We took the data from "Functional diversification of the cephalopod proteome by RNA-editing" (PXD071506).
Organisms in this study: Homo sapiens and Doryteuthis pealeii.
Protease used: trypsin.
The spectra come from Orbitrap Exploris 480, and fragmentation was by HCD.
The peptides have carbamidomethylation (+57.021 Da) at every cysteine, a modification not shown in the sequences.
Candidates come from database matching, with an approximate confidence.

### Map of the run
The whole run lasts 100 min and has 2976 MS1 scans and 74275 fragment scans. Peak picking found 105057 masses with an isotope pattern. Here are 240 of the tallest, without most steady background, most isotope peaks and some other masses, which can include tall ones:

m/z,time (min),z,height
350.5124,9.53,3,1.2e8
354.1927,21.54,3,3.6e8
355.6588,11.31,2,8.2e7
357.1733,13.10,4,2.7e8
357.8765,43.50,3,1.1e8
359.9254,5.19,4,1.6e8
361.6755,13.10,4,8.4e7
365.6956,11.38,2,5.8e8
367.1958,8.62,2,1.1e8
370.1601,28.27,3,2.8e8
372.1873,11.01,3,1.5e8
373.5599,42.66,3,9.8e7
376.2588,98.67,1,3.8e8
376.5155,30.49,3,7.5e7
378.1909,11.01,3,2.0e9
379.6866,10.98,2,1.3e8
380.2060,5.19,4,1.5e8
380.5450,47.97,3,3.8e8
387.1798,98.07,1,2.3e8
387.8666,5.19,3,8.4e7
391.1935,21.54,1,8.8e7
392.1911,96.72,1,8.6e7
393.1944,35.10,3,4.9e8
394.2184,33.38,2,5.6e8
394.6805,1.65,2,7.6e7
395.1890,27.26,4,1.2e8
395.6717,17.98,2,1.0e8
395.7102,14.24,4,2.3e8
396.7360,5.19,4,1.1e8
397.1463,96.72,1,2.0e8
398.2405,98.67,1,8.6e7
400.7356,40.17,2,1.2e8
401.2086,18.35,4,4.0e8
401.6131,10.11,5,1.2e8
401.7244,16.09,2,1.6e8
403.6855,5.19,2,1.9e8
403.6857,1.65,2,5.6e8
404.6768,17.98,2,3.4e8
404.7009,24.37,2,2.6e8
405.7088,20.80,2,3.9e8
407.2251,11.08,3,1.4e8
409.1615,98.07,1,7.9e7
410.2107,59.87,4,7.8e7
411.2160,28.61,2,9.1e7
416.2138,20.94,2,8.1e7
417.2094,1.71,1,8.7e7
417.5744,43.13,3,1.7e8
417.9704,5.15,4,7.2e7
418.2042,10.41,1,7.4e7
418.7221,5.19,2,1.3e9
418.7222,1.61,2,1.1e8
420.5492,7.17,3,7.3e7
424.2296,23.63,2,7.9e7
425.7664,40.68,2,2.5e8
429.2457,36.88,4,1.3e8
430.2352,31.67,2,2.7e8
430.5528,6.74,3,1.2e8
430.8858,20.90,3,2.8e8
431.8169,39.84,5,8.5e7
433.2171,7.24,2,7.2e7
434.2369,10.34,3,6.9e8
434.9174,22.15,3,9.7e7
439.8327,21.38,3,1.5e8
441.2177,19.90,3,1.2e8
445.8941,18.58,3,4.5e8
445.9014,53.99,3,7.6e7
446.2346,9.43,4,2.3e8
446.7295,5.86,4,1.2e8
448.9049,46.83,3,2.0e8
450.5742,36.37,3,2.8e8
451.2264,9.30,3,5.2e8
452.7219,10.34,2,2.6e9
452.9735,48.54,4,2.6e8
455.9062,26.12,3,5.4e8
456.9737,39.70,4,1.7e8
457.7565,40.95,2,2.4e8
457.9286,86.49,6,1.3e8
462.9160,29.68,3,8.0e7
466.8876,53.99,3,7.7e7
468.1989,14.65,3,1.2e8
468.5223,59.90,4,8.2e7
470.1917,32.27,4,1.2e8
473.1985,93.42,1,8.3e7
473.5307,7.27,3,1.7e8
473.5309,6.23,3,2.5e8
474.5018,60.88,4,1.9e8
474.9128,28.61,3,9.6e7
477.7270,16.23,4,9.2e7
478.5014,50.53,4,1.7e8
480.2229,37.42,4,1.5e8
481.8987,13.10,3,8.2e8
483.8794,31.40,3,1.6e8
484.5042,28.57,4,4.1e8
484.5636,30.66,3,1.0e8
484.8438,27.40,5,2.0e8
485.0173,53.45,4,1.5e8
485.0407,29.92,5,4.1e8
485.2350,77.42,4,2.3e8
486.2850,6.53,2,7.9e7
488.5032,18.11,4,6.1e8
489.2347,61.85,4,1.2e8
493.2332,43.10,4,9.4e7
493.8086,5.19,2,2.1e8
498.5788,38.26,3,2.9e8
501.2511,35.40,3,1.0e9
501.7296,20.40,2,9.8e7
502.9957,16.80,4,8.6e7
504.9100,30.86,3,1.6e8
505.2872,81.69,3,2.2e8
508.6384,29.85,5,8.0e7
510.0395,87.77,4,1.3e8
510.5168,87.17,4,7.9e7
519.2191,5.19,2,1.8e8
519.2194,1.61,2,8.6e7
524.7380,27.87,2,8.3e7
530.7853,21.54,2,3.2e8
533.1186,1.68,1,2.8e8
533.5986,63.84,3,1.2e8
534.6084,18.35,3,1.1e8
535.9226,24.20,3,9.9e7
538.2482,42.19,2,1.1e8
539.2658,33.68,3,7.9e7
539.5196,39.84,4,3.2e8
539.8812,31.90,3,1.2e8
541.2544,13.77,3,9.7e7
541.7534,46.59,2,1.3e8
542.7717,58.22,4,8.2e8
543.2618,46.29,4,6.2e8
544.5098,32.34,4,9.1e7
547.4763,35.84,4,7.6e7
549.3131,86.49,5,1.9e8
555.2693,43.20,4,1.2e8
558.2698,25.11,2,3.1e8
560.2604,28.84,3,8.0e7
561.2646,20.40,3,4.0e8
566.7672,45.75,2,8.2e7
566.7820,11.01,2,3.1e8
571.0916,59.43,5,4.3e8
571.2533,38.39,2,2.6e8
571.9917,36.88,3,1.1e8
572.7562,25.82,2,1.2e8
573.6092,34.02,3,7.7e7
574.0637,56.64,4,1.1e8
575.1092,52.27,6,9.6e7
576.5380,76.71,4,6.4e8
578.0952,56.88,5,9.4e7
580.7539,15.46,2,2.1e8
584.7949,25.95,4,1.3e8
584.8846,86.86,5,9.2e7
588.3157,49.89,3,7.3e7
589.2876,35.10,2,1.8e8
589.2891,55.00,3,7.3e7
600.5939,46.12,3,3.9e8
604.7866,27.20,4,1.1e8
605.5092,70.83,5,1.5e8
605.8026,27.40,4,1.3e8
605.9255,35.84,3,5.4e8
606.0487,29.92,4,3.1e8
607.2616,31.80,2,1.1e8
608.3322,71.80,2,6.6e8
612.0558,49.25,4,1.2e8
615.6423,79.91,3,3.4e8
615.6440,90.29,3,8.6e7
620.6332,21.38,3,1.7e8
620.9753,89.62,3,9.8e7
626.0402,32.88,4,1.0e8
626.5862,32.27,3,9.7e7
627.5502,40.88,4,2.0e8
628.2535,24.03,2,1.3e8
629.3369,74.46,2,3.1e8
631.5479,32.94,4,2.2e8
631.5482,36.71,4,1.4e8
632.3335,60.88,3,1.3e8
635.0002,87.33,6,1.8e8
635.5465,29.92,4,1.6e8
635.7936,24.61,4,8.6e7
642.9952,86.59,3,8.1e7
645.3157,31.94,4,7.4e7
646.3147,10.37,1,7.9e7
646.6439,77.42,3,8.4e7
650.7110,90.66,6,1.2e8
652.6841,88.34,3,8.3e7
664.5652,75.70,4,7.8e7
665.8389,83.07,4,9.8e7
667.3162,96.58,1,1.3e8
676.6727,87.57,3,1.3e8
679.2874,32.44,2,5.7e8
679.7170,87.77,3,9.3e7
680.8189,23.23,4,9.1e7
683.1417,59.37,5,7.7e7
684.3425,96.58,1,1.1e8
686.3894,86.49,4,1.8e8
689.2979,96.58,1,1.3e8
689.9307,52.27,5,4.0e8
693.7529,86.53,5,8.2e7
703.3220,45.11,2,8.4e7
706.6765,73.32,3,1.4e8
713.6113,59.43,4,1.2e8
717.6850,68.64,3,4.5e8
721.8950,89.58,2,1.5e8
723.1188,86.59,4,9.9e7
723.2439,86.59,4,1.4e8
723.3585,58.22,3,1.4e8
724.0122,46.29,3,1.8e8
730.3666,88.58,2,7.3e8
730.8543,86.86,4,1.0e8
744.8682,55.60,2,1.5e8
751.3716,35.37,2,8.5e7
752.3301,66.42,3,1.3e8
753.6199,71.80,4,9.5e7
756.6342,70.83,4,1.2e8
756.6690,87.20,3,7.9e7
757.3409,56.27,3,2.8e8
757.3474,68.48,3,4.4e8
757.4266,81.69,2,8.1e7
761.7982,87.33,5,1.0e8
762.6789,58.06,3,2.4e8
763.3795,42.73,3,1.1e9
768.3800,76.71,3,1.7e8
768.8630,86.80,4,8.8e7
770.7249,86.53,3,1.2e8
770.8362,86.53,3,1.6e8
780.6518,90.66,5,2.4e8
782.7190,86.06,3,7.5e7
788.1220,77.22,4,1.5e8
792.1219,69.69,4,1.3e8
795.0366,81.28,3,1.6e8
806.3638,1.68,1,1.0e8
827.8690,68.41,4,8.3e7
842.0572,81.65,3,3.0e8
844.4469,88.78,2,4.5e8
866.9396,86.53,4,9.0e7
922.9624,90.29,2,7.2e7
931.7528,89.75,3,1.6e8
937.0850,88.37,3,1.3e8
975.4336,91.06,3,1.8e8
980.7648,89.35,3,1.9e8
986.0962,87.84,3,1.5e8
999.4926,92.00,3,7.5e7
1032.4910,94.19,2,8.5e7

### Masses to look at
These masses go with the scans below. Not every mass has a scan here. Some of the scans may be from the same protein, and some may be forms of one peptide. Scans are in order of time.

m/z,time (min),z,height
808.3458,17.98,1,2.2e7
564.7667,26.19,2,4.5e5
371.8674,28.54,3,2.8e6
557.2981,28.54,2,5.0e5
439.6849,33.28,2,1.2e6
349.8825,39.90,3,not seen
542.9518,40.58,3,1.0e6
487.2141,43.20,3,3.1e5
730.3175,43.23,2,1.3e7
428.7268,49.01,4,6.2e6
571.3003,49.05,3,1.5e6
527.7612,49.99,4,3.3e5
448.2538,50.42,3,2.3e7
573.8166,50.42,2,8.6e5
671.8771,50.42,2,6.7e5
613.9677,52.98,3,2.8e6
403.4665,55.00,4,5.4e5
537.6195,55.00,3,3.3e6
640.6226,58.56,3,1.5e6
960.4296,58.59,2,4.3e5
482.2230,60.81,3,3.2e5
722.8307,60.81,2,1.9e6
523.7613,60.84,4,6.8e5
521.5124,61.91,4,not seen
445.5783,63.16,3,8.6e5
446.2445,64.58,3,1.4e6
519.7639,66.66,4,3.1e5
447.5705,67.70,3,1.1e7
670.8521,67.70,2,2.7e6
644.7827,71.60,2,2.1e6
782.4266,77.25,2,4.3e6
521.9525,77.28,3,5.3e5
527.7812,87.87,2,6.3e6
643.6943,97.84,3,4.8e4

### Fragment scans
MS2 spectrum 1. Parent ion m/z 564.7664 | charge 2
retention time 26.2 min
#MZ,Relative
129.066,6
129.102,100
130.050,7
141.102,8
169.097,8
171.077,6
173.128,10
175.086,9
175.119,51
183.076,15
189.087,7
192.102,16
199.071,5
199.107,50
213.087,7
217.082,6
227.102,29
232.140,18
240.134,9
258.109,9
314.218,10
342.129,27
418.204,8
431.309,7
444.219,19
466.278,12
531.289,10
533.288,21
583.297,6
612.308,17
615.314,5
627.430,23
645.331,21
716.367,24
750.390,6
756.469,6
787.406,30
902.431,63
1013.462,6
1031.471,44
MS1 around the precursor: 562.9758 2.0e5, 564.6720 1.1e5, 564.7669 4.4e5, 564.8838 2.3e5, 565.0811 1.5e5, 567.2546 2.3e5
Match: PEDAANIQDR [99%]
Fragment annotation: 175.119 y(1)+, 199.107 a(2)+, 227.102 b(2)+, 258.109 DAA internal, 342.129 b(3)+, 418.204 y(3)+, 531.289 y(4)+, 645.331 y(5)+, 716.367 y(6)+, 787.406 y(7)+, 902.431 y(8)+, 1013.462 y(9)-H2O+, 1031.471 y(9)+

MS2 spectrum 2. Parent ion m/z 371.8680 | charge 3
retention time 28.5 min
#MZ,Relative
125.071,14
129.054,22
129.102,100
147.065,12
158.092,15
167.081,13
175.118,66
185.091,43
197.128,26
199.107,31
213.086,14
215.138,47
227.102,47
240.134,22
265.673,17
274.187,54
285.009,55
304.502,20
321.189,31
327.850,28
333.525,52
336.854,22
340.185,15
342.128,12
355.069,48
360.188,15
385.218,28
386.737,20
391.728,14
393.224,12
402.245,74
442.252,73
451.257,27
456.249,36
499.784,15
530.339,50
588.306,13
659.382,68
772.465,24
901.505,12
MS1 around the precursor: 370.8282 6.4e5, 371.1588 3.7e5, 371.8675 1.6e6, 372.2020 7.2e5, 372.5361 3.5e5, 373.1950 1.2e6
Match: DPEIEKQVR [99%]
Fragment annotation: 158.092 y(1)-NH3+, 175.118 y(1)+, 185.091 a(2)+, 199.107 PE-CO internal, 213.086 b(2)+, 227.102 PE internal, 265.673 y(4)++, 274.187 y(2)+, 321.189 y(5)-H2O++, 333.525 y(8)+++, 340.185 PEI internal, 342.128 b(3)+, 385.218 y(3)-NH3+, 386.737 y(6)++, 402.245 y(3)+, 442.252 y(7)-H2O++, 451.257 y(7)++, 499.784 y(8)++, 530.339 y(4)+, 659.382 y(5)+, 772.465 y(6)+, 901.505 y(7)+

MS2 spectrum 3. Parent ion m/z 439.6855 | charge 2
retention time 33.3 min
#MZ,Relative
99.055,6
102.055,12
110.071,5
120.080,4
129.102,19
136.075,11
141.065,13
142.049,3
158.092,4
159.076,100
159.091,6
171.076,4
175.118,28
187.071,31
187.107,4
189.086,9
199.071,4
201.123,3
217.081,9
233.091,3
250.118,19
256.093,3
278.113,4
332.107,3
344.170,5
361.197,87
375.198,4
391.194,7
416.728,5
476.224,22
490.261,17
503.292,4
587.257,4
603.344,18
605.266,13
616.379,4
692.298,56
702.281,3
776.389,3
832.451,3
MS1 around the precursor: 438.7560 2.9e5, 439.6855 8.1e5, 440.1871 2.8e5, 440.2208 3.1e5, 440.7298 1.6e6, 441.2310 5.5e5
Match: DASEDWR [90%]
Fragment annotation: 102.055 E immonium, 158.092 y(1)-NH3+, 159.076 a(2)+, 159.091 W immonium, 175.118 y(1)+, 187.071 b(2)+, 189.086 SE-CO internal, 199.071 SE-H2O internal, 217.081 SE internal, 256.093 b(3)-H2O+, 332.107 SED internal, 344.170 y(2)-NH3+, 361.197 y(2)+, 476.224 y(3)+, 587.257 y(4)-H2O+, 605.266 y(4)+, 692.298 y(5)+

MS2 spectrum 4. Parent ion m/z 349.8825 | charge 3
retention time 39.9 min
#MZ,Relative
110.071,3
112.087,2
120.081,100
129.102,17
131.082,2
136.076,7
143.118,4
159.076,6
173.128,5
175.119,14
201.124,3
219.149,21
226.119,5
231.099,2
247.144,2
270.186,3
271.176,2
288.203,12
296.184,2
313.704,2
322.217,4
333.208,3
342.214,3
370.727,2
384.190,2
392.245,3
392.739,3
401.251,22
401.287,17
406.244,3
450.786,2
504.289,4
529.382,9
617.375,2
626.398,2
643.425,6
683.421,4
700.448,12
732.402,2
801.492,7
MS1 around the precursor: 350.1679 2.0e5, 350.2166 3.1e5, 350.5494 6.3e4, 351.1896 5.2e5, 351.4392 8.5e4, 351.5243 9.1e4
Match: FVTGNKILR [99%]
Fragment annotation: 112.087 R-NH3 immonium, 120.081 F immonium, 131.082 TG-CO internal, 159.076 TG internal, 173.128 VT-CO internal, 175.119 y(1)+, 201.124 VT internal, 219.149 a(2)+, 247.144 b(2)+, 271.176 y(2)-NH3+, 288.203 y(2)+, 313.704 y(5)-NH3++, 322.217 y(5)++, 342.214 y(6)-NH3++, 392.245 y(7)-H2O++, 392.739 y(7)-NH3++, 401.251 y(7)++, 401.287 y(3)+, 450.786 y(8)++, 529.382 y(4)+, 626.398 y(5)-NH3+, 643.425 y(5)+, 683.421 y(6)-NH3+, 700.448 y(6)+, 801.492 y(7)+

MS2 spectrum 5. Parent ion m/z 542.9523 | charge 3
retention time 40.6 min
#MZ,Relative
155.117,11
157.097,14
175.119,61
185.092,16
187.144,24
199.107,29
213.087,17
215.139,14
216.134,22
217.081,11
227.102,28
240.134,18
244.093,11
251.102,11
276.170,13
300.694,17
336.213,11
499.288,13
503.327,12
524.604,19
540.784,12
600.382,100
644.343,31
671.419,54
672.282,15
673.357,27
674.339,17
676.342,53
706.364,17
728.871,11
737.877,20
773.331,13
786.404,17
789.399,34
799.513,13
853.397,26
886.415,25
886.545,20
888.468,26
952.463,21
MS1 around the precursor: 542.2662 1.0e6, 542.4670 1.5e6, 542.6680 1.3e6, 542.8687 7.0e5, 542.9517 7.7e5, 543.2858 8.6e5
Match: FKAAEKVM[Oxidation]QQFQR [99%]
Fragment annotation: 175.119 y(1)+, 276.170 b(2)+, 540.784 y(8)++, 644.343 y(11)-CH4SO++, 676.342 y(11)++, 706.364 y(5)+, 789.399 y(6)-CH4SO+, 853.397 y(6)+, 888.468 y(7)-CH4SO+, 952.463 y(7)+

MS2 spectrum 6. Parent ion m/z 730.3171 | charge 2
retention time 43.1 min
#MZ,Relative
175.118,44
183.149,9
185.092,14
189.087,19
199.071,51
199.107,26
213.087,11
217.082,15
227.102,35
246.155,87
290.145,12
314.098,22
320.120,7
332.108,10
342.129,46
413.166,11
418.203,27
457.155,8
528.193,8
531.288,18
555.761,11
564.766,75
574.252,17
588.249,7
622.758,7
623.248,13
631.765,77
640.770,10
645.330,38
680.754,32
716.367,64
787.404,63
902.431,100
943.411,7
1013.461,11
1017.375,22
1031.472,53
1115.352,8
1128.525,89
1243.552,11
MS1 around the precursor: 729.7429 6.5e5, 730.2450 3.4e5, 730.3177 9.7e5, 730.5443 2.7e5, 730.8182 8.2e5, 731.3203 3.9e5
Relative to scan 1, this peptide measures about 331.10 Da heavier. The peaks in common include scan 1's y(1)+, y(3)+, y(4)+, y(5)+, y(6)+, y(7)+, y(8)+ and y(9)+.
Match: DTDPEDAANIQDR [99%]
Fragment annotation: 175.118 y(1)+, 185.092 DP-CO internal, 189.087 a(2)+, 199.071 b(2)-H2O+, 199.107 PE-CO internal, 213.087 DP internal, 217.082 b(2)+, 227.102 PE internal, 290.145 y(2)+, 314.098 b(3)-H2O+, 332.108 b(3)+, 342.129 DPE internal, 413.166 PEDA internal, 418.203 y(3)+, 457.155 DPED internal, 531.288 y(4)+, 555.761 y(10)-H2O++, 564.766 y(10)++, 645.330 y(5)+, 716.367 y(6)+, 787.404 y(7)+, 902.431 y(8)+, 1013.461 y(9)-H2O+, 1031.472 y(9)+, 1128.525 y(10)+, 1243.552 y(11)+

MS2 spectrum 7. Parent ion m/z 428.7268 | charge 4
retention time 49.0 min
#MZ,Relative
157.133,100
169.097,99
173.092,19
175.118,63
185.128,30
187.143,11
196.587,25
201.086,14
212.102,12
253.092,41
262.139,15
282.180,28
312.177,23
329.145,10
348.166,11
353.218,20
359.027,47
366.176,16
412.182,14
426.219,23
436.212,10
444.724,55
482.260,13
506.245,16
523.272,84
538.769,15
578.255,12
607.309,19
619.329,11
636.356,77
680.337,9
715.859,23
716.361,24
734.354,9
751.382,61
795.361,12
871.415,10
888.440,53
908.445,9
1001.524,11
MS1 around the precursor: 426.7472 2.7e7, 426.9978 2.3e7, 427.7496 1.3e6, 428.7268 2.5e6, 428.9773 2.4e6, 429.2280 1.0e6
Match: PAIAEQTIHDLPNHR [99%]
Fragment annotation: 157.133 AI-CO internal, 169.097 b(2)+, 173.092 AE-CO internal, 175.118 y(1)+, 185.128 AI internal, 201.086 AE internal, 212.102 PN internal, 253.092 HD internal, 262.139 y(4)++, 282.180 b(3)+, 312.177 y(2)+, 329.145 AEQ internal, 353.218 b(4)+, 366.176 IHD internal, 426.219 y(3)+, 436.212 y(7)-NH3++, 444.724 y(7)++, 482.260 b(5)+, 506.245 y(4)-NH3+, 523.272 y(4)+, 538.769 b(10)++, 607.309 y(10)-NH3++, 619.329 y(5)-NH3+, 636.356 y(5)+, 680.337 y(11)++, 715.859 y(12)++, 716.361 y(12)++ iso1, 734.354 y(6)-NH3+, 751.382 y(6)+, 871.415 y(7)-NH3+, 888.440 y(7)+, 1001.524 y(8)+

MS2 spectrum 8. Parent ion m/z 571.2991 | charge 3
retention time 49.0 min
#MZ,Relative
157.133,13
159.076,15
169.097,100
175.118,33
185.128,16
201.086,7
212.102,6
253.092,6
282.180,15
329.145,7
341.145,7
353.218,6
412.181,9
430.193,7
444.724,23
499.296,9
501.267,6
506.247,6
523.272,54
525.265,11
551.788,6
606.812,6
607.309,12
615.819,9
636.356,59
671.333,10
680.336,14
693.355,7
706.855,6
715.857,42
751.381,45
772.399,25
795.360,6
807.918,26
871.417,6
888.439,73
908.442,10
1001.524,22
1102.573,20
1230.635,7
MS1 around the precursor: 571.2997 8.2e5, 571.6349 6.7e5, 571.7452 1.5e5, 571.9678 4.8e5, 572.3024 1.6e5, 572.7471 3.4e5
Same neutral mass as scan 7, at another charge and at about the same time. Shared peaks include scan 7's y(4)+, y(5)+, y(6)+, y(7)+, y(7)++, y(8)+, y(11)++ and y(12)++.
Match: PAIAEQTIHDLPNHR [99%]
Fragment annotation: 157.133 AI-CO internal, 169.097 b(2)+, 175.118 y(1)+, 185.128 AI internal, 201.086 AE internal, 212.102 PN internal, 253.092 HD internal, 282.180 b(3)+, 329.145 AEQ internal, 353.218 b(4)+, 430.193 AEQT internal, 444.724 y(7)++, 501.267 y(8)++, 506.247 y(4)-NH3+, 523.272 y(4)+, 551.788 y(9)++, 606.812 y(10)-H2O++, 607.309 y(10)-NH3++, 615.819 y(10)++, 636.356 y(5)+, 671.333 y(11)-H2O++, 680.336 y(11)++, 693.355 b(7)-H2O+, 706.855 y(12)-H2O++, 715.857 y(12)++, 751.381 y(6)+, 772.399 y(13)++, 807.918 y(14)++, 871.417 y(7)-NH3+, 888.439 y(7)+, 1001.524 y(8)+, 1102.573 y(9)+, 1230.635 y(10)+

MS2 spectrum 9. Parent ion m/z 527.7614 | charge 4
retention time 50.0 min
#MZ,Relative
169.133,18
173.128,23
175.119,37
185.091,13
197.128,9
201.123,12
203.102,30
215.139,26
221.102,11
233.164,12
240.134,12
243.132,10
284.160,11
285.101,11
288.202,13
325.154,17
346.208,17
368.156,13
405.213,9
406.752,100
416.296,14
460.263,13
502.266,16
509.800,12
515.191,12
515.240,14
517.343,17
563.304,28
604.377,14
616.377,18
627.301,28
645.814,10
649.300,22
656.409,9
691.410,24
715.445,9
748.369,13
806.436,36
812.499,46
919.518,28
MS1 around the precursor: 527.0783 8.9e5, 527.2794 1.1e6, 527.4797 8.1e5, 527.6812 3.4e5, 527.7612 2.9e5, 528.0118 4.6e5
Match: KFEPM[Oxidation]VAFICNKPAM[Oxidation]HR [90%]
Fragment annotation: 175.119 y(1)+, 325.154 b(5)++, 405.213 b(3)+, 502.266 b(4)+, 515.240 y(8)++, 563.304 y(5)-CH4SO+, 627.301 y(5)+, 649.300 b(5)+, 748.369 b(6)+

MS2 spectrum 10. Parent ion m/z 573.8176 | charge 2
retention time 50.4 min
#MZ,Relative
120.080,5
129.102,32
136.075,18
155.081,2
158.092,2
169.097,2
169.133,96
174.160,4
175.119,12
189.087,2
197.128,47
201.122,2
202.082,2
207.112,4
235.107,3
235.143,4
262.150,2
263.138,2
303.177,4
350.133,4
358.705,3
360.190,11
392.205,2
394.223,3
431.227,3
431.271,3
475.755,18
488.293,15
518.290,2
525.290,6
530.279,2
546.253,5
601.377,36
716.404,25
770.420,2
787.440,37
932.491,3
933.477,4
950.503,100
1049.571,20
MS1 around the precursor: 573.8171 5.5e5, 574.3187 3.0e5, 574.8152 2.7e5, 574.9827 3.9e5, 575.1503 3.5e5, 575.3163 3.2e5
Match: PVYADLGKGAR [99%]
Fragment annotation: 136.075 Y immonium, 158.092 y(1)-NH3+, 169.133 a(2)+, 175.119 y(1)+, 197.128 b(2)+, 207.112 YA-CO internal, 235.107 YA internal, 235.143 VY-CO internal, 263.138 VY internal, 303.177 y(3)+, 350.133 YAD internal, 358.705 y(7)++, 360.190 b(3)+, 394.223 y(8)++, 431.227 b(4)+, 431.271 y(4)+, 475.755 y(9)++, 488.293 y(5)+, 525.290 y(10)++, 546.253 b(5)+, 601.377 y(6)+, 716.404 y(7)+, 770.420 y(8)-NH3+, 787.440 y(8)+, 932.491 y(9)-H2O+, 933.477 y(9)-NH3+, 950.503 y(9)+, 1049.571 y(10)+

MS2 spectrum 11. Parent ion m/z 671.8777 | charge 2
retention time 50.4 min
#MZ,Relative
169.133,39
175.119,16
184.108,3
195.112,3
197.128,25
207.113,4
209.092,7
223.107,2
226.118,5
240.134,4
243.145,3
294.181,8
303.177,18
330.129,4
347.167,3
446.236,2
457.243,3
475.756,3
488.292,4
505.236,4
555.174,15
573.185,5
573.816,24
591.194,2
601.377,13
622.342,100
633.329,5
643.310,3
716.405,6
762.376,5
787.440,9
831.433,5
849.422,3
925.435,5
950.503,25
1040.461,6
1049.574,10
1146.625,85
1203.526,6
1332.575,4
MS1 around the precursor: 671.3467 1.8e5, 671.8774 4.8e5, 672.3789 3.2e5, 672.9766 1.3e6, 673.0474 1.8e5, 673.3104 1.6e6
Against scan 10, this peptide measures about 196.12 Da heavier. The two peak together, so the shorter may have broken off the longer in the ion source. Shared peaks include scan 10's y(3)+, y(5)+, y(6)+, y(7)+, y(8)+, y(9)+, y(9)++ and y(10)+.
Match: VPPVYADLGKGAR [99%]
Fragment annotation: 169.133 a(2)+, 175.119 y(1)+, 195.112 PP internal, 197.128 b(2)+, 243.145 GKG internal, 294.181 b(3)+, 303.177 y(3)+, 457.243 PPVY internal, 475.756 y(9)++, 488.292 y(5)+, 573.816 y(11)++, 601.377 y(6)+, 622.342 y(12)++, 643.310 PPVYAD internal, 716.405 y(7)+, 787.440 y(8)+, 950.503 y(9)+, 1049.574 y(10)+, 1146.625 y(11)+

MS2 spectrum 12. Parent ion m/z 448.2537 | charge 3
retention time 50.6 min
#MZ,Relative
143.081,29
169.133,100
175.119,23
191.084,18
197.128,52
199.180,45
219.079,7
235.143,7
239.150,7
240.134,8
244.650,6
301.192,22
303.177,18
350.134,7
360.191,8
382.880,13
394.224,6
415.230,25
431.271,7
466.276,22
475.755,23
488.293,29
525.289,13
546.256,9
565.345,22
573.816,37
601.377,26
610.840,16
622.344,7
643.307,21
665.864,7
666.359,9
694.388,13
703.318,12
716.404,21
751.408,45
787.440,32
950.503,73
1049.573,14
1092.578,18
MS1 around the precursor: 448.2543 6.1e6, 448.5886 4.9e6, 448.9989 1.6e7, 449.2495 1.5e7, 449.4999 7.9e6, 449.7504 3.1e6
Same neutral mass as scan 11, in a different charge state and at about the same time. Shared peaks include scan 11's y(6)+, y(7)+, y(8)+, y(9)+, y(9)++, y(10)+, y(11)++ and y(12)++.
Match: VPPVYADLGKGAR [99%]
Fragment annotation: 169.133 a(2)+, 175.119 y(1)+, 197.128 b(2)+, 244.650 y(5)++, 301.192 y(6)++, 303.177 y(3)+, 350.134 YAD internal, 360.191 PVY internal, 382.880 y(11)+++, 394.224 y(8)++, 415.230 y(12)+++, 431.271 y(4)+, 475.755 y(9)++, 488.293 y(5)+, 525.289 y(10)++, 546.256 PVYAD internal, 573.816 y(11)++, 601.377 y(6)+, 622.344 y(12)++, 643.307 PPVYAD internal, 716.404 y(7)+, 787.440 y(8)+, 950.503 y(9)+, 1049.573 y(10)+

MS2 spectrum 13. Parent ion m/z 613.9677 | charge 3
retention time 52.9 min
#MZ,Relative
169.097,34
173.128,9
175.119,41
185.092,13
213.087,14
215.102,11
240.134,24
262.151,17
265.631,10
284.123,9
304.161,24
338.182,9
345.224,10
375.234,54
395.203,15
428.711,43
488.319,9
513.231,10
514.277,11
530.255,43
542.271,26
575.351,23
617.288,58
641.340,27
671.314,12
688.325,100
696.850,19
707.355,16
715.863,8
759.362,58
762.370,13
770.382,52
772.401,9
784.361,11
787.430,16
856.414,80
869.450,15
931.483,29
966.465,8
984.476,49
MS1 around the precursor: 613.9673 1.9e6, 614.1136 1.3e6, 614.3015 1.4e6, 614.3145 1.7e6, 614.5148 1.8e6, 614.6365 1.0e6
Match: VTHGFVEVDPAASPEER [99%]
Fragment annotation: 169.097 PA internal, 173.128 a(2)+, 175.119 y(1)+, 185.092 SP internal, 213.087 DP internal, 215.102 VD internal, 240.134 PAA internal, 265.631 y(4)++, 284.123 DPA internal, 304.161 y(2)+, 338.182 b(3)+, 395.203 b(4)+, 428.711 y(8)++, 513.231 y(4)-NH3+, 514.277 a(5)+, 530.255 y(4)+, 542.271 b(5)+, 617.288 y(5)+, 641.340 b(6)+, 688.325 y(6)+, 759.362 y(7)+, 770.382 b(7)+, 856.414 y(8)+, 869.450 b(8)+, 966.465 b(9)-H2O+, 984.476 b(9)+

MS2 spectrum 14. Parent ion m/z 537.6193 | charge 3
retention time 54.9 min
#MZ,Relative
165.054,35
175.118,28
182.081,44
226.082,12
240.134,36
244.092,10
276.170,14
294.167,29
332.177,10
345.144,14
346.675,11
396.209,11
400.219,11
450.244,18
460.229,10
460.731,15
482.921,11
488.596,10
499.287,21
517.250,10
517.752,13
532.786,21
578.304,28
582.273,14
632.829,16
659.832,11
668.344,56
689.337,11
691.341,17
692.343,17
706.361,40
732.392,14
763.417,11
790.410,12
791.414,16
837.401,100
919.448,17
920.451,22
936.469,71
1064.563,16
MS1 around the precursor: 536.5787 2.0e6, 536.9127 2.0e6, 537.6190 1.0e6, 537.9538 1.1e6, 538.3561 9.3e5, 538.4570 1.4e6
Against scan 5, this peptide measures about 16.00 Da lighter. Recurring here: that scan's b(2)+, y(1)+ and y(5)+. Shifted by that mass, divided by the ion's charge: scan 5's y(6)+ to 837.401, y(7)+ to 936.469, y(8)++ to 532.786, y(11)++ to 668.344.
Match: FKAAEKVMQQFQR [99%]
Fragment annotation: 175.118 y(1)+, 276.170 b(2)+, 400.219 KAAE internal, 450.244 y(3)+, 460.229 y(7)-NH3++, 488.596 y(12)+++, 532.786 y(8)++, 578.304 y(4)+, 632.829 y(10)++, 659.832 y(11)-NH3++, 668.344 y(11)++, 689.337 y(5)-NH3+, 706.361 y(5)+, 732.392 y(12)++, 837.401 y(6)+, 919.448 y(7)-NH3+, 936.469 y(7)+, 1064.563 y(8)+

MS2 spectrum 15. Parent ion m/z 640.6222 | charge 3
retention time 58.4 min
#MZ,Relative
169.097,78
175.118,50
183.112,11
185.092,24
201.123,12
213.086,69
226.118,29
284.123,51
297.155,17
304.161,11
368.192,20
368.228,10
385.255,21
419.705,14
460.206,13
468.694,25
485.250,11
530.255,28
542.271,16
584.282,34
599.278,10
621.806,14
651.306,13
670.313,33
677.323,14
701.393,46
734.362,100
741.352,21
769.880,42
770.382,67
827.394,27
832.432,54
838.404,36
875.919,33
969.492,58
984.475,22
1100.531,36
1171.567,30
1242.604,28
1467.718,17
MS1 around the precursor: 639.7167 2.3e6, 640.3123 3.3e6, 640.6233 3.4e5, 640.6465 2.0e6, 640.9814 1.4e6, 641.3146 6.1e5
Compared with scan 13, the neutral mass is about 79.96 Da heavier. Shared peaks include that scan's b(5)+, b(7)+, b(9)+, y(1)+, y(2)+ and y(4)+. Shifted by that mass, divided by the ion's charge: that scan's y(8)++ to 468.694.
Match: VTHGFVEVDPAAS[Phospho]PEER [99%]
Fragment annotation: 175.118 y(1)+, 183.112 b(2)-H2O+, 201.123 b(2)+, 284.123 DPA internal, 304.161 y(2)+, 419.705 y(8)-H3PO4++, 468.694 y(8)++, 530.255 y(4)+, 542.271 b(5)+, 599.278 y(5)-H3PO4+, 670.313 y(6)-H3PO4+, 741.352 y(7)-H3PO4+, 770.382 b(7)+, 838.404 y(8)-H3PO4+, 984.475 b(9)+

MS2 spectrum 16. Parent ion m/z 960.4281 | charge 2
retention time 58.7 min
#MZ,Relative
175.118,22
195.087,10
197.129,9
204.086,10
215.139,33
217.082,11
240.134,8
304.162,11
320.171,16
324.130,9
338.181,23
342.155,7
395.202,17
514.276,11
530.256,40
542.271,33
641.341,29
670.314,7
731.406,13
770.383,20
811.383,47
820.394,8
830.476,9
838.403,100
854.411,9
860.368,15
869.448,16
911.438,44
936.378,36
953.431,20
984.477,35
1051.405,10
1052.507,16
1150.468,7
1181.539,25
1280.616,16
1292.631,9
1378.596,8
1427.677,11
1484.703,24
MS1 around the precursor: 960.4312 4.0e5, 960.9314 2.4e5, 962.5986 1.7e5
The same neutral mass as scan 15, at another charge and at about the same time. Recurring here: that scan's b(5)+, b(7)+, b(9)+, y(1)+, y(2)+ and y(4)+.
Match: VTHGFVEVDPAAS[Phospho]PEER [99%]
Fragment annotation: 175.118 y(1)+, 195.087 HG internal, 240.134 PAA internal, 304.162 y(2)+, 320.171 b(3)-H2O+, 338.181 b(3)+, 342.155 HGF internal, 395.202 b(4)+, 514.276 a(5)+, 530.256 y(4)+, 542.271 b(5)+, 641.341 b(6)+, 670.314 y(6)-H3PO4+, 770.383 b(7)+, 811.383 y(15)-H3PO4++, 838.403 y(8)-H3PO4+, 860.368 y(15)++, 869.448 b(8)+, 911.438 parent-H3PO4++, 936.378 y(8)+, 953.431 y(9)-H3PO4+, 984.477 b(9)+, 1051.405 y(9)+, 1052.507 y(10)-H3PO4+, 1150.468 y(10)+, 1181.539 y(11)-H3PO4+, 1280.616 y(12)-H3PO4+, 1292.631 b(13)-H3PO4+, 1378.596 y(12)+, 1427.677 y(13)-H3PO4+, 1484.703 y(14)-H3PO4+

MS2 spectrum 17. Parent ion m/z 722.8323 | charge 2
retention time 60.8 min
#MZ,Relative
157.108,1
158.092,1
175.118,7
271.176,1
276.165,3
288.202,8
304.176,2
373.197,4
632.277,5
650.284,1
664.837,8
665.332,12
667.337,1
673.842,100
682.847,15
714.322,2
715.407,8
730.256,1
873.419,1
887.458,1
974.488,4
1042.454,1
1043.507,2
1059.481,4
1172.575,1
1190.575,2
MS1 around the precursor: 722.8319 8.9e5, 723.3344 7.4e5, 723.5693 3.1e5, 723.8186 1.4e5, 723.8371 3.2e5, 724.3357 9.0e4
Match: RFS[Phospho]SGDLQGELR [98%]
Fragment annotation: 157.108 y(1)-H2O+, 158.092 y(1)-NH3+, 175.118 y(1)+, 271.176 y(2)-NH3+, 288.202 y(2)+, 304.176 b(2)+, 373.197 b(3)-H3PO4+, 632.277 b(6)-H3PO4+, 673.842 parent-H3PO4++, 714.322 parent-NH3++, 715.407 y(6)+, 730.256 b(6)+, 873.419 b(8)-H3PO4+, 887.458 y(8)+, 974.488 y(9)+, 1043.507 y(10)-H3PO4+, 1059.481 b(10)-H3PO4+, 1172.575 b(11)-H3PO4+, 1190.575 y(11)-H3PO4+

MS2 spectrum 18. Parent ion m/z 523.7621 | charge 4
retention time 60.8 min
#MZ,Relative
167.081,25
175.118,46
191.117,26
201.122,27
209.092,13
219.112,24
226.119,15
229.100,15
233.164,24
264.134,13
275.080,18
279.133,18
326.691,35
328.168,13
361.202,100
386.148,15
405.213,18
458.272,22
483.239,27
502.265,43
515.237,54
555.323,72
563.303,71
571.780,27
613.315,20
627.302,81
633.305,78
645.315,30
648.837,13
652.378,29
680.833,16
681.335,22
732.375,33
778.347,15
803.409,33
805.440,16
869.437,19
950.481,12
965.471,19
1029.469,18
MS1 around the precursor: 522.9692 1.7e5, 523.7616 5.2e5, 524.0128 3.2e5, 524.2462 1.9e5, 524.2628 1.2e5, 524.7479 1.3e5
Relative to scan 9, the neutral mass is about 16.00 Da lighter. Recurring here: that scan's b(3)+, b(4)+, y(1)+, y(5)+ and y(8)++. Moved by the same mass: scan 9's b(5)+ to 633.305, b(6)+ to 732.375.
Match: KFEPMVAFICNKPAM[Oxidation]HR [95%]
Fragment annotation: 175.118 y(1)+, 191.117 AF-CO internal, 219.112 AF internal, 229.100 PM internal, 275.080 CN internal, 328.168 PMV internal, 405.213 b(3)+, 483.239 y(8)-CH4SO++, 502.265 b(4)+, 515.237 y(8)++, 563.303 y(5)-CH4SO+, 571.780 y(9)++, 613.315 y(10)-CH4SO++, 627.302 y(5)+, 633.305 b(5)+, 645.315 y(10)++, 648.837 y(11)-CH4SO++, 680.833 y(11)++, 681.335 y(11)++ iso1, 732.375 b(6)+, 803.409 b(7)+, 805.440 y(7)-CH4SO+, 869.437 y(7)+, 950.481 b(8)+, 965.471 y(8)-CH4SO+, 1029.469 y(8)+

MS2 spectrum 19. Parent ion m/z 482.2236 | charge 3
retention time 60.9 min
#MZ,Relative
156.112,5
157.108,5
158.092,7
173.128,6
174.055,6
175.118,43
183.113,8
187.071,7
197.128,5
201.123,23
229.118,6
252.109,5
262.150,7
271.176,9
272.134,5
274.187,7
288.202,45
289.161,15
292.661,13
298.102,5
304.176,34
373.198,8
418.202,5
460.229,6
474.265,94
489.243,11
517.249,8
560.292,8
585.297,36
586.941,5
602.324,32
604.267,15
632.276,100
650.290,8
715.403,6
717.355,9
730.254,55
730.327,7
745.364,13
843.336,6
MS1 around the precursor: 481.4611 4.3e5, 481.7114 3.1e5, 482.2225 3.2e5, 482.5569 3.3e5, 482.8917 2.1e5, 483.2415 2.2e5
Same neutral mass as scan 17, at another charge and at about the same time. The peaks in common include that scan's b(2)+, b(6)+, y(1)+, y(2)+ and y(6)+.
Match: RFS[Phospho]SGDLQGELR [70%] or RFSS[Phospho]GDLQGELR [30%]
The site of the modification is ambiguous.
Fragment annotation for the first candidate: 157.108 y(1)-H2O+, 158.092 y(1)-NH3+, 175.118 y(1)+, 187.071 GE internal, 201.123 DL-CO internal, 229.118 DL internal, 271.176 y(2)-NH3+, 288.202 y(2)+, 292.661 y(5)-H2O++, 304.176 b(2)+, 373.198 b(3)-H3PO4+, 460.229 b(4)-H3PO4+, 474.265 y(4)+, 517.249 b(5)-H3PO4+, 585.297 y(5)-NH3+, 602.324 y(5)+, 632.276 b(6)-H3PO4+, 715.403 y(6)+, 730.254 b(6)+, 745.364 b(7)-H3PO4+, 843.336 b(7)+

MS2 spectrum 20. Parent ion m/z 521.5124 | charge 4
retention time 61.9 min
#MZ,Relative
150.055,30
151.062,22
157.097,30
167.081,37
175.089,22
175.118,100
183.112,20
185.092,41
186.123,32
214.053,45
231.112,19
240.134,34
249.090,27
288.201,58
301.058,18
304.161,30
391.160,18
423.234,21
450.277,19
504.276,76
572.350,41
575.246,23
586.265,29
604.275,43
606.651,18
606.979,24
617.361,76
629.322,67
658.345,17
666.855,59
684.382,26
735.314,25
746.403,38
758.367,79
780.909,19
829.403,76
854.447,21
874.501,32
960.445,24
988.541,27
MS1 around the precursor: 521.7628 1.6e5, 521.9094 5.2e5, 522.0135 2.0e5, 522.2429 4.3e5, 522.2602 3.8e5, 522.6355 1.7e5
Match: no reliable match

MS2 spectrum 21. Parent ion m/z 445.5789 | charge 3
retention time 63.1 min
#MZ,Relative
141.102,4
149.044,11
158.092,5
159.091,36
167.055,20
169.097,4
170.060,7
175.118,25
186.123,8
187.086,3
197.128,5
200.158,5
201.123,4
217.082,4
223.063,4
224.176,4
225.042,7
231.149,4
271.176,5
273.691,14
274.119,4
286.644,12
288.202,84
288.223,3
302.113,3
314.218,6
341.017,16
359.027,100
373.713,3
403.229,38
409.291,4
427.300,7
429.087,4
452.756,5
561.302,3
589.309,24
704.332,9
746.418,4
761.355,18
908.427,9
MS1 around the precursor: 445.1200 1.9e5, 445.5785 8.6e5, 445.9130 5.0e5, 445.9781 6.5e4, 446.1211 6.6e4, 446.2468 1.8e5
Match: GKKIFGDWDLR [99%]
Fragment annotation: 158.092 y(1)-NH3+, 159.091 W immonium, 169.097 b(2)-NH3+, 175.118 y(1)+, 186.123 b(2)+, 271.176 y(2)-NH3+, 274.119 DW-CO internal, 286.644 y(4)-NH3++, 288.202 y(2)+, 302.113 DW internal, 314.218 b(3)+, 373.713 b(7)++, 403.229 y(3)+, 409.291 b(4)-H2O+, 427.300 b(4)+, 589.309 y(4)+, 704.332 y(5)+, 746.418 b(7)+, 761.355 y(6)+, 908.427 y(7)+

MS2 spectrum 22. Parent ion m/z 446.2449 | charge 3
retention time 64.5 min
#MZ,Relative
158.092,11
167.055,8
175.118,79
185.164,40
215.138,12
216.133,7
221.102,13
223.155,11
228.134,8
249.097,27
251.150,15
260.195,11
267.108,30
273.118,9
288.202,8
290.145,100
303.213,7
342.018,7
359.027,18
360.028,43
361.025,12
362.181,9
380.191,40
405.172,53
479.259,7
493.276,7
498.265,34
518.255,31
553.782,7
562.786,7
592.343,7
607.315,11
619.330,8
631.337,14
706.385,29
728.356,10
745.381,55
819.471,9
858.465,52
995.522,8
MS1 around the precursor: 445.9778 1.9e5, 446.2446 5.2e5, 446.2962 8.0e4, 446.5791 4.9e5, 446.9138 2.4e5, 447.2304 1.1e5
Match: VLEHLNLIDDR [99%]
Fragment annotation: 158.092 y(1)-NH3+, 175.118 y(1)+, 185.164 a(2)+, 223.155 HL-CO internal, 228.134 LN internal, 249.097 EH-H2O internal, 251.150 HL internal, 267.108 EH internal, 273.118 y(2)-NH3+, 290.145 y(2)+, 362.181 LEH-H2O internal, 380.191 LEH internal, 405.172 y(3)+, 479.259 b(4)+, 493.276 LEHL internal, 498.265 y(8)++, 518.255 y(4)+, 553.782 y(9)-H2O++, 562.786 y(9)++, 592.343 b(5)+, 619.330 y(10)++, 631.337 y(5)+, 706.385 b(6)+, 728.356 y(6)-NH3+, 745.381 y(6)+, 819.471 b(7)+, 858.465 y(7)+, 995.522 y(8)+

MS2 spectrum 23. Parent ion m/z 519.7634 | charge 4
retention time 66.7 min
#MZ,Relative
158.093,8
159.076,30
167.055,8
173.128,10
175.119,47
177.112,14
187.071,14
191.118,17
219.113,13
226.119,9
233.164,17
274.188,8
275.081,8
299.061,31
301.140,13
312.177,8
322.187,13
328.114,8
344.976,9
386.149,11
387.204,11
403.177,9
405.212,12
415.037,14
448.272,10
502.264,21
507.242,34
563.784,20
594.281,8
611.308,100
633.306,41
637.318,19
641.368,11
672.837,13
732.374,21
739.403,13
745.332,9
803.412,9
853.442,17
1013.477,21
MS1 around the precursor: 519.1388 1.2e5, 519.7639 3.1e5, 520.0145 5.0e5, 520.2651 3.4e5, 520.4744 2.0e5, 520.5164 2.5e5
Compared with scan 18, the neutral mass is about 15.99 Da lighter. Shared peaks include scan 18's b(3)+, b(4)+, b(5)+, b(6)+, b(7)+ and y(1)+. Moved by the same mass, divided by the ion's charge: that scan's y(5)+ to 611.308, y(7)+ to 853.442, y(8)+ to 1013.477, y(8)++ to 507.242, y(9)++ to 563.784.
Match: KFEPMVAFICNKPAMHR [99%]
Fragment annotation: 158.093 y(1)-NH3+, 175.119 y(1)+, 191.118 AF-CO internal, 219.113 AF internal, 275.081 CN internal, 312.177 y(2)+, 387.204 b(3)-H2O+, 403.177 CNK internal, 405.212 b(3)+, 502.264 b(4)+, 507.242 y(8)++, 563.784 y(9)++, 594.281 y(5)-NH3+, 611.308 y(5)+, 633.306 b(5)+, 637.318 y(10)++, 672.837 y(11)++, 732.374 b(6)+, 739.403 y(6)+, 803.412 b(7)+, 853.442 y(7)+, 1013.477 y(8)+

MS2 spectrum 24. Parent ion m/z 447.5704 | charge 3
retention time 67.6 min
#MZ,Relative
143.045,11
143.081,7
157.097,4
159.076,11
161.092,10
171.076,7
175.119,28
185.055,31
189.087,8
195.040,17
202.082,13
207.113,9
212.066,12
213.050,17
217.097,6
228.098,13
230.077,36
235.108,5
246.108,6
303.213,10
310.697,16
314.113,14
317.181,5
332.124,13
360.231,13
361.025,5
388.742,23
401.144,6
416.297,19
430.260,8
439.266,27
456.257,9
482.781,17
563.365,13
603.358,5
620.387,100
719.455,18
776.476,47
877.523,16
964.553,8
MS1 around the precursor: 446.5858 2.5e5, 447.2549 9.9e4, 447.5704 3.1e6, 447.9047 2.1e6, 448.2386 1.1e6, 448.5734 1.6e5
Match: DNFSTGVGFLKR [99%]
Fragment annotation: 157.097 GV internal, 159.076 TG internal, 161.092 ST-CO internal, 171.076 ST-H2O internal, 175.119 y(1)+, 189.087 ST internal, 202.082 a(2)+, 207.113 FS-CO internal, 212.066 b(2)-H2O+, 213.050 b(2)-NH3+, 217.097 FS-H2O internal, 228.098 STG-H2O internal, 230.077 b(2)+, 235.108 FS internal, 246.108 STG internal, 303.213 y(2)+, 310.697 y(5)++, 360.231 y(6)++, 388.742 y(7)++, 416.297 y(3)+, 430.260 y(8)-H2O++, 439.266 y(8)++, 482.781 y(9)++, 563.365 y(4)+, 603.358 y(5)-NH3+, 620.387 y(5)+, 719.455 y(6)+, 776.476 y(7)+, 877.523 y(8)+, 964.553 y(9)+

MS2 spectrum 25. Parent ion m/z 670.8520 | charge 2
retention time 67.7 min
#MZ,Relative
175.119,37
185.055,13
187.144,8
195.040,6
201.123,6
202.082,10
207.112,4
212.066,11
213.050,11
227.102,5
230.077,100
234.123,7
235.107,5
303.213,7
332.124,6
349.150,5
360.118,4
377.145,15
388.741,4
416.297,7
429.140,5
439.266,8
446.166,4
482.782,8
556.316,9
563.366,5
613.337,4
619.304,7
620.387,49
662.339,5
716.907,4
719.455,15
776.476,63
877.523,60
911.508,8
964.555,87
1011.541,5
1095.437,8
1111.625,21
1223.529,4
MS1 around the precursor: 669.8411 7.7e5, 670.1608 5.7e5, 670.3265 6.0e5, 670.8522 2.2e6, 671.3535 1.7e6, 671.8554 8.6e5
Same neutral mass as scan 24, at another charge and at about the same time. Shared peaks include scan 24's y(5)+, y(6)+, y(7)+, y(7)++, y(8)+, y(8)++, y(9)+ and y(9)++.
Match: DNFSTGVGFLKR [99%]
Fragment annotation: 175.119 y(1)+, 202.082 a(2)+, 207.112 FS-CO internal, 212.066 b(2)-H2O+, 213.050 b(2)-NH3+, 230.077 b(2)+, 235.107 FS internal, 303.213 y(2)+, 349.150 a(3)+, 360.118 b(3)-NH3+, 377.145 b(3)+, 388.741 y(7)++, 416.297 y(3)+, 439.266 y(8)++, 446.166 b(4)-H2O+, 482.782 y(9)++, 556.316 y(10)++, 563.366 y(4)+, 613.337 y(11)++, 620.387 y(5)+, 662.339 parent-NH3++, 719.455 y(6)+, 776.476 y(7)+, 877.523 y(8)+, 964.555 y(9)+, 1111.625 y(10)+

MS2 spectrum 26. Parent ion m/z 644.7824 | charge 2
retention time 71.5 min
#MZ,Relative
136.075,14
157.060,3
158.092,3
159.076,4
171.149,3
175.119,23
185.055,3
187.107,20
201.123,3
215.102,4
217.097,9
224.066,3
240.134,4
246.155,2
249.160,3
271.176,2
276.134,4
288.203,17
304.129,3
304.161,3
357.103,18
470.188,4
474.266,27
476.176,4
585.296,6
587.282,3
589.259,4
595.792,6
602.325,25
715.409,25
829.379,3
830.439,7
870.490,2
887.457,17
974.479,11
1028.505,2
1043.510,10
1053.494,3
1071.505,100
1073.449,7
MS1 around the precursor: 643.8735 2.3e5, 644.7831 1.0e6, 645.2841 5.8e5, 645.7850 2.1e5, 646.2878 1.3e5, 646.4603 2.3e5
Against scan 17, this peptide measures about 156.10 Da lighter. The peaks in common include that scan's y(1)+, y(2)+, y(6)+ and y(8)+.
Match: FS[Phospho]SGDLQGELR [98%]
Fragment annotation: 158.092 y(1)-NH3+, 175.119 y(1)+, 217.097 b(2)-H3PO4+, 271.176 y(2)-NH3+, 288.203 y(2)+, 304.129 b(3)-H3PO4+, 474.266 y(4)+, 476.176 b(5)-H3PO4+, 585.296 y(5)-NH3+, 589.259 b(6)-H3PO4+, 595.792 parent-H3PO4++, 602.325 y(5)+, 715.409 y(6)+, 830.439 y(7)+, 887.457 y(8)+, 1043.510 y(10)-H3PO4+

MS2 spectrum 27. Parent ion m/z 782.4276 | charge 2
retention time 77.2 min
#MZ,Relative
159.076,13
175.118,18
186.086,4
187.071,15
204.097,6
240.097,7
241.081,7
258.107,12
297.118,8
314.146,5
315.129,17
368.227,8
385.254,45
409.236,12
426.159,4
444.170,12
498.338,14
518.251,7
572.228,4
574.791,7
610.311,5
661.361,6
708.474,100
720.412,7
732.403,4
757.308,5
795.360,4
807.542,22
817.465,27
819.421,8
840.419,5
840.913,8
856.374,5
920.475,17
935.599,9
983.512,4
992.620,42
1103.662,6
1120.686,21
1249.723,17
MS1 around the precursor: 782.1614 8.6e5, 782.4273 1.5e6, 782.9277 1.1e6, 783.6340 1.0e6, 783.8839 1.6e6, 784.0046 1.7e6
Match: DAQEQGQVPILPIR [99%]
Fragment annotation: 159.076 a(2)+, 175.118 y(1)+, 186.086 QG internal, 187.071 b(2)+, 240.097 QE-H2O internal, 258.107 QE internal, 297.118 b(3)-H2O+, 314.146 QGQ internal, 315.129 b(3)+, 368.227 y(3)-NH3+, 385.254 y(3)+, 426.159 b(4)-H2O+, 444.170 b(4)+, 498.338 y(4)+, 572.228 b(5)+, 708.474 y(6)+, 757.308 b(7)+, 807.542 y(7)+, 856.374 b(8)+, 935.599 y(8)+, 992.620 y(9)+, 1103.662 y(10)-NH3+, 1120.686 y(10)+, 1249.723 y(11)+

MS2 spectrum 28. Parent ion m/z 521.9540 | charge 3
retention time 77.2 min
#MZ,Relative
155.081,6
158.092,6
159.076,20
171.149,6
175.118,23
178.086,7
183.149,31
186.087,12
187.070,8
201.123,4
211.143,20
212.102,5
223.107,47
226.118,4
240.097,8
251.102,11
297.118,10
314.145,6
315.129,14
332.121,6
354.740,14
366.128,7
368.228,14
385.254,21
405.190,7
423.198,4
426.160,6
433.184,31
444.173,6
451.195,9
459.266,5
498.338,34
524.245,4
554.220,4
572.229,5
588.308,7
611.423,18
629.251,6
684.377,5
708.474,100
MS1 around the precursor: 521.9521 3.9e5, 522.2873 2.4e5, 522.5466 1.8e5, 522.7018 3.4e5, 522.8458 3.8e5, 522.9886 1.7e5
The same neutral mass as scan 27, at another charge and at about the same time. Shared peaks include scan 27's b(2)+, b(3)+, b(4)+, b(5)+, y(1)+, y(3)+, y(4)+ and y(6)+.
Match: DAQEQGQVPILPIR [99%]
Fragment annotation: 158.092 y(1)-NH3+, 159.076 a(2)+, 175.118 y(1)+, 183.149 PI-CO internal, 186.087 QG internal, 187.070 b(2)+, 211.143 PI internal, 297.118 b(3)-H2O+, 314.145 QGQ internal, 315.129 b(3)+, 354.740 y(6)++, 368.228 y(3)-NH3+, 385.254 y(3)+, 426.160 b(4)-H2O+, 444.173 b(4)+, 498.338 y(4)+, 554.220 b(5)-H2O+, 572.229 b(5)+, 611.423 y(5)+, 629.251 b(6)+, 708.474 y(6)+

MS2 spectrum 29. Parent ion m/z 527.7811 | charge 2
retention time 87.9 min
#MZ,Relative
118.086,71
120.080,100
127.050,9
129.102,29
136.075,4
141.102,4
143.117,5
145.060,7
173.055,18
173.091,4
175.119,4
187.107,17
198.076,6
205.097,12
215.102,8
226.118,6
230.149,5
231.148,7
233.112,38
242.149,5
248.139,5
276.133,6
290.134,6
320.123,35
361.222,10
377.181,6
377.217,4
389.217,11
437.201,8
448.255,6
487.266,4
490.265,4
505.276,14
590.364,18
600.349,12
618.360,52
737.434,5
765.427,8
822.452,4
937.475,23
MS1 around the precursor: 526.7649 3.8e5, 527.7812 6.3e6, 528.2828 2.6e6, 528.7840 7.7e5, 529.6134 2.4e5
Match: KTFAGIFGDV [99%]
Fragment annotation: 118.086 y(1)+, 120.080 F immonium, 145.060 GD-CO internal, 173.055 GD internal, 205.097 FG internal, 215.102 y(2)-H2O+, 230.149 b(2)+, 233.112 y(2)+, 242.149 AGI internal, 276.133 FAG internal, 290.134 y(3)+, 320.123 FGD internal, 377.181 TFAG internal, 377.217 b(3)+, 389.217 FAGI internal, 437.201 y(4)+, 448.255 b(4)+, 487.266 b(5)-H2O+, 505.276 b(5)+, 590.364 a(6)+, 600.349 b(6)-H2O+, 618.360 b(6)+, 737.434 a(7)+, 765.427 b(7)+, 822.452 b(8)+, 937.475 b(9)+

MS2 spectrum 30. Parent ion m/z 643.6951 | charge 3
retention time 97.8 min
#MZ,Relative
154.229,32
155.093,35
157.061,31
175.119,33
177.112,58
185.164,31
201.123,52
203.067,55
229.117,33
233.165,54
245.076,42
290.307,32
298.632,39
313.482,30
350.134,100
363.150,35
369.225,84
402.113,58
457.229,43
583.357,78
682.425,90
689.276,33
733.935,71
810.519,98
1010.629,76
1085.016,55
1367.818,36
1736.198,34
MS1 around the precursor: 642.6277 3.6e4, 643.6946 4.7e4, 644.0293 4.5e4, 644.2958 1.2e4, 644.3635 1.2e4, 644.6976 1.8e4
Match: not identified

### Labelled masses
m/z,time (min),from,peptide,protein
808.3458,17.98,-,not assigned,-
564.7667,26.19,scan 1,PEDAANIQDR,Amyloid-beta precursor-like protein (Q06BR2)
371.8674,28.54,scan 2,DPEIEKQVR,Amyloid-beta precursor-like protein (Q06BR2)
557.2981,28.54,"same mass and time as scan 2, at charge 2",DPEIEKQVR,Amyloid-beta precursor-like protein (Q06BR2)
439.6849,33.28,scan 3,DASEDWR,Synapsin-1 (O76323)
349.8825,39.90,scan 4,FVTGNKILR,RPS13
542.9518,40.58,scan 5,FKAAEKVM[Oxidation]QQFQR,Amyloid-beta precursor-like protein (Q06BR2)
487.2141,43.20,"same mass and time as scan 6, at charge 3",DTDPEDAANIQDR,Amyloid-beta precursor-like protein (Q06BR2)
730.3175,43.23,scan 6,DTDPEDAANIQDR,Amyloid-beta precursor-like protein (Q06BR2)
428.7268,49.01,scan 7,PAIAEQTIHDLPNHR,Amyloid-beta precursor-like protein (Q06BR2)
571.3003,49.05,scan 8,PAIAEQTIHDLPNHR,Amyloid-beta precursor-like protein (Q06BR2)
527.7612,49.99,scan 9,KFEPM[Oxidation]VAFICNKPAM[Oxidation]HR,Amyloid-beta precursor-like protein (Q06BR2)
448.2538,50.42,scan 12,VPPVYADLGKGAR,Voltage-dependent anion-selective channel protein (P82945)
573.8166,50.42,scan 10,PVYADLGKGAR,Voltage-dependent anion-selective channel protein (P82945)
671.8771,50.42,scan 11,VPPVYADLGKGAR,Voltage-dependent anion-selective channel protein (P82945)
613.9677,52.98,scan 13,VTHGFVEVDPAASPEER,Amyloid-beta precursor-like protein (Q06BR2)
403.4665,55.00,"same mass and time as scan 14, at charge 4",FKAAEKVMQQFQR,Amyloid-beta precursor-like protein (Q06BR2)
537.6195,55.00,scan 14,FKAAEKVMQQFQR,Amyloid-beta precursor-like protein (Q06BR2)
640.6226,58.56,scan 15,VTHGFVEVDPAAS[Phospho]PEER,Amyloid-beta precursor-like protein (Q06BR2)
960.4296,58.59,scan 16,VTHGFVEVDPAAS[Phospho]PEER,Amyloid-beta precursor-like protein (Q06BR2)
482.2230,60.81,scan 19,RFS[Phospho]SGDLQGELR (site uncertain),Synapsin-1 (O76323)
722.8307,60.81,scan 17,RFS[Phospho]SGDLQGELR,Synapsin-1 (O76323)
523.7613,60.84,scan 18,KFEPMVAFICNKPAM[Oxidation]HR,Amyloid-beta precursor-like protein (Q06BR2)
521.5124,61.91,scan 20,not assigned,-
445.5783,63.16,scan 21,GKKIFGDWDLR,Synapsin-1 (O76323)
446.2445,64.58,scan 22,VLEHLNLIDDR,Amyloid-beta precursor-like protein (Q06BR2)
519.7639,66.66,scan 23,KFEPMVAFICNKPAMHR,Amyloid-beta precursor-like protein (Q06BR2)
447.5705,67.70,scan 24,DNFSTGVGFLKR,Synapsin-1 (O76323)
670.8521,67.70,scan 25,DNFSTGVGFLKR,Synapsin-1 (O76323)
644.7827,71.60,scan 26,FS[Phospho]SGDLQGELR,Synapsin-1 (O76323)
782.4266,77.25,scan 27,DAQEQGQVPILPIR,Synapsin-1 (O76323)
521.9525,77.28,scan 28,DAQEQGQVPILPIR,Synapsin-1 (O76323)
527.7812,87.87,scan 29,KTFAGIFGDV,Synapsin-1 (O76323)
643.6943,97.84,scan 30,not assigned,-

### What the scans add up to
- Scans 1, 2, 5, 6, 7, 8, 9, 13, 14, 15, 16, 18, 22 and 23: 8 peptides of Amyloid-beta precursor-like protein (Q06BR2, Doryteuthis pealeii). These scans cover residues 29-45, 238-250, 371-394, 405-413, 497-511 and 573-589 of its 612 residues.
- Scans 3, 17, 19, 21, 24, 25, 26, 27, 28 and 29: 7 peptides of Synapsin-1 (O76323, Doryteuthis pealeii). These scans cover residues 19-56, 111-121, 170-176 and 494-503 of its 503 residues.
- Scans 10, 11 and 12: 2 peptides of Voltage-dependent anion-selective channel protein (P82945, Doryteuthis pealeii). These scans cover residues 1-13 of its 27 residues.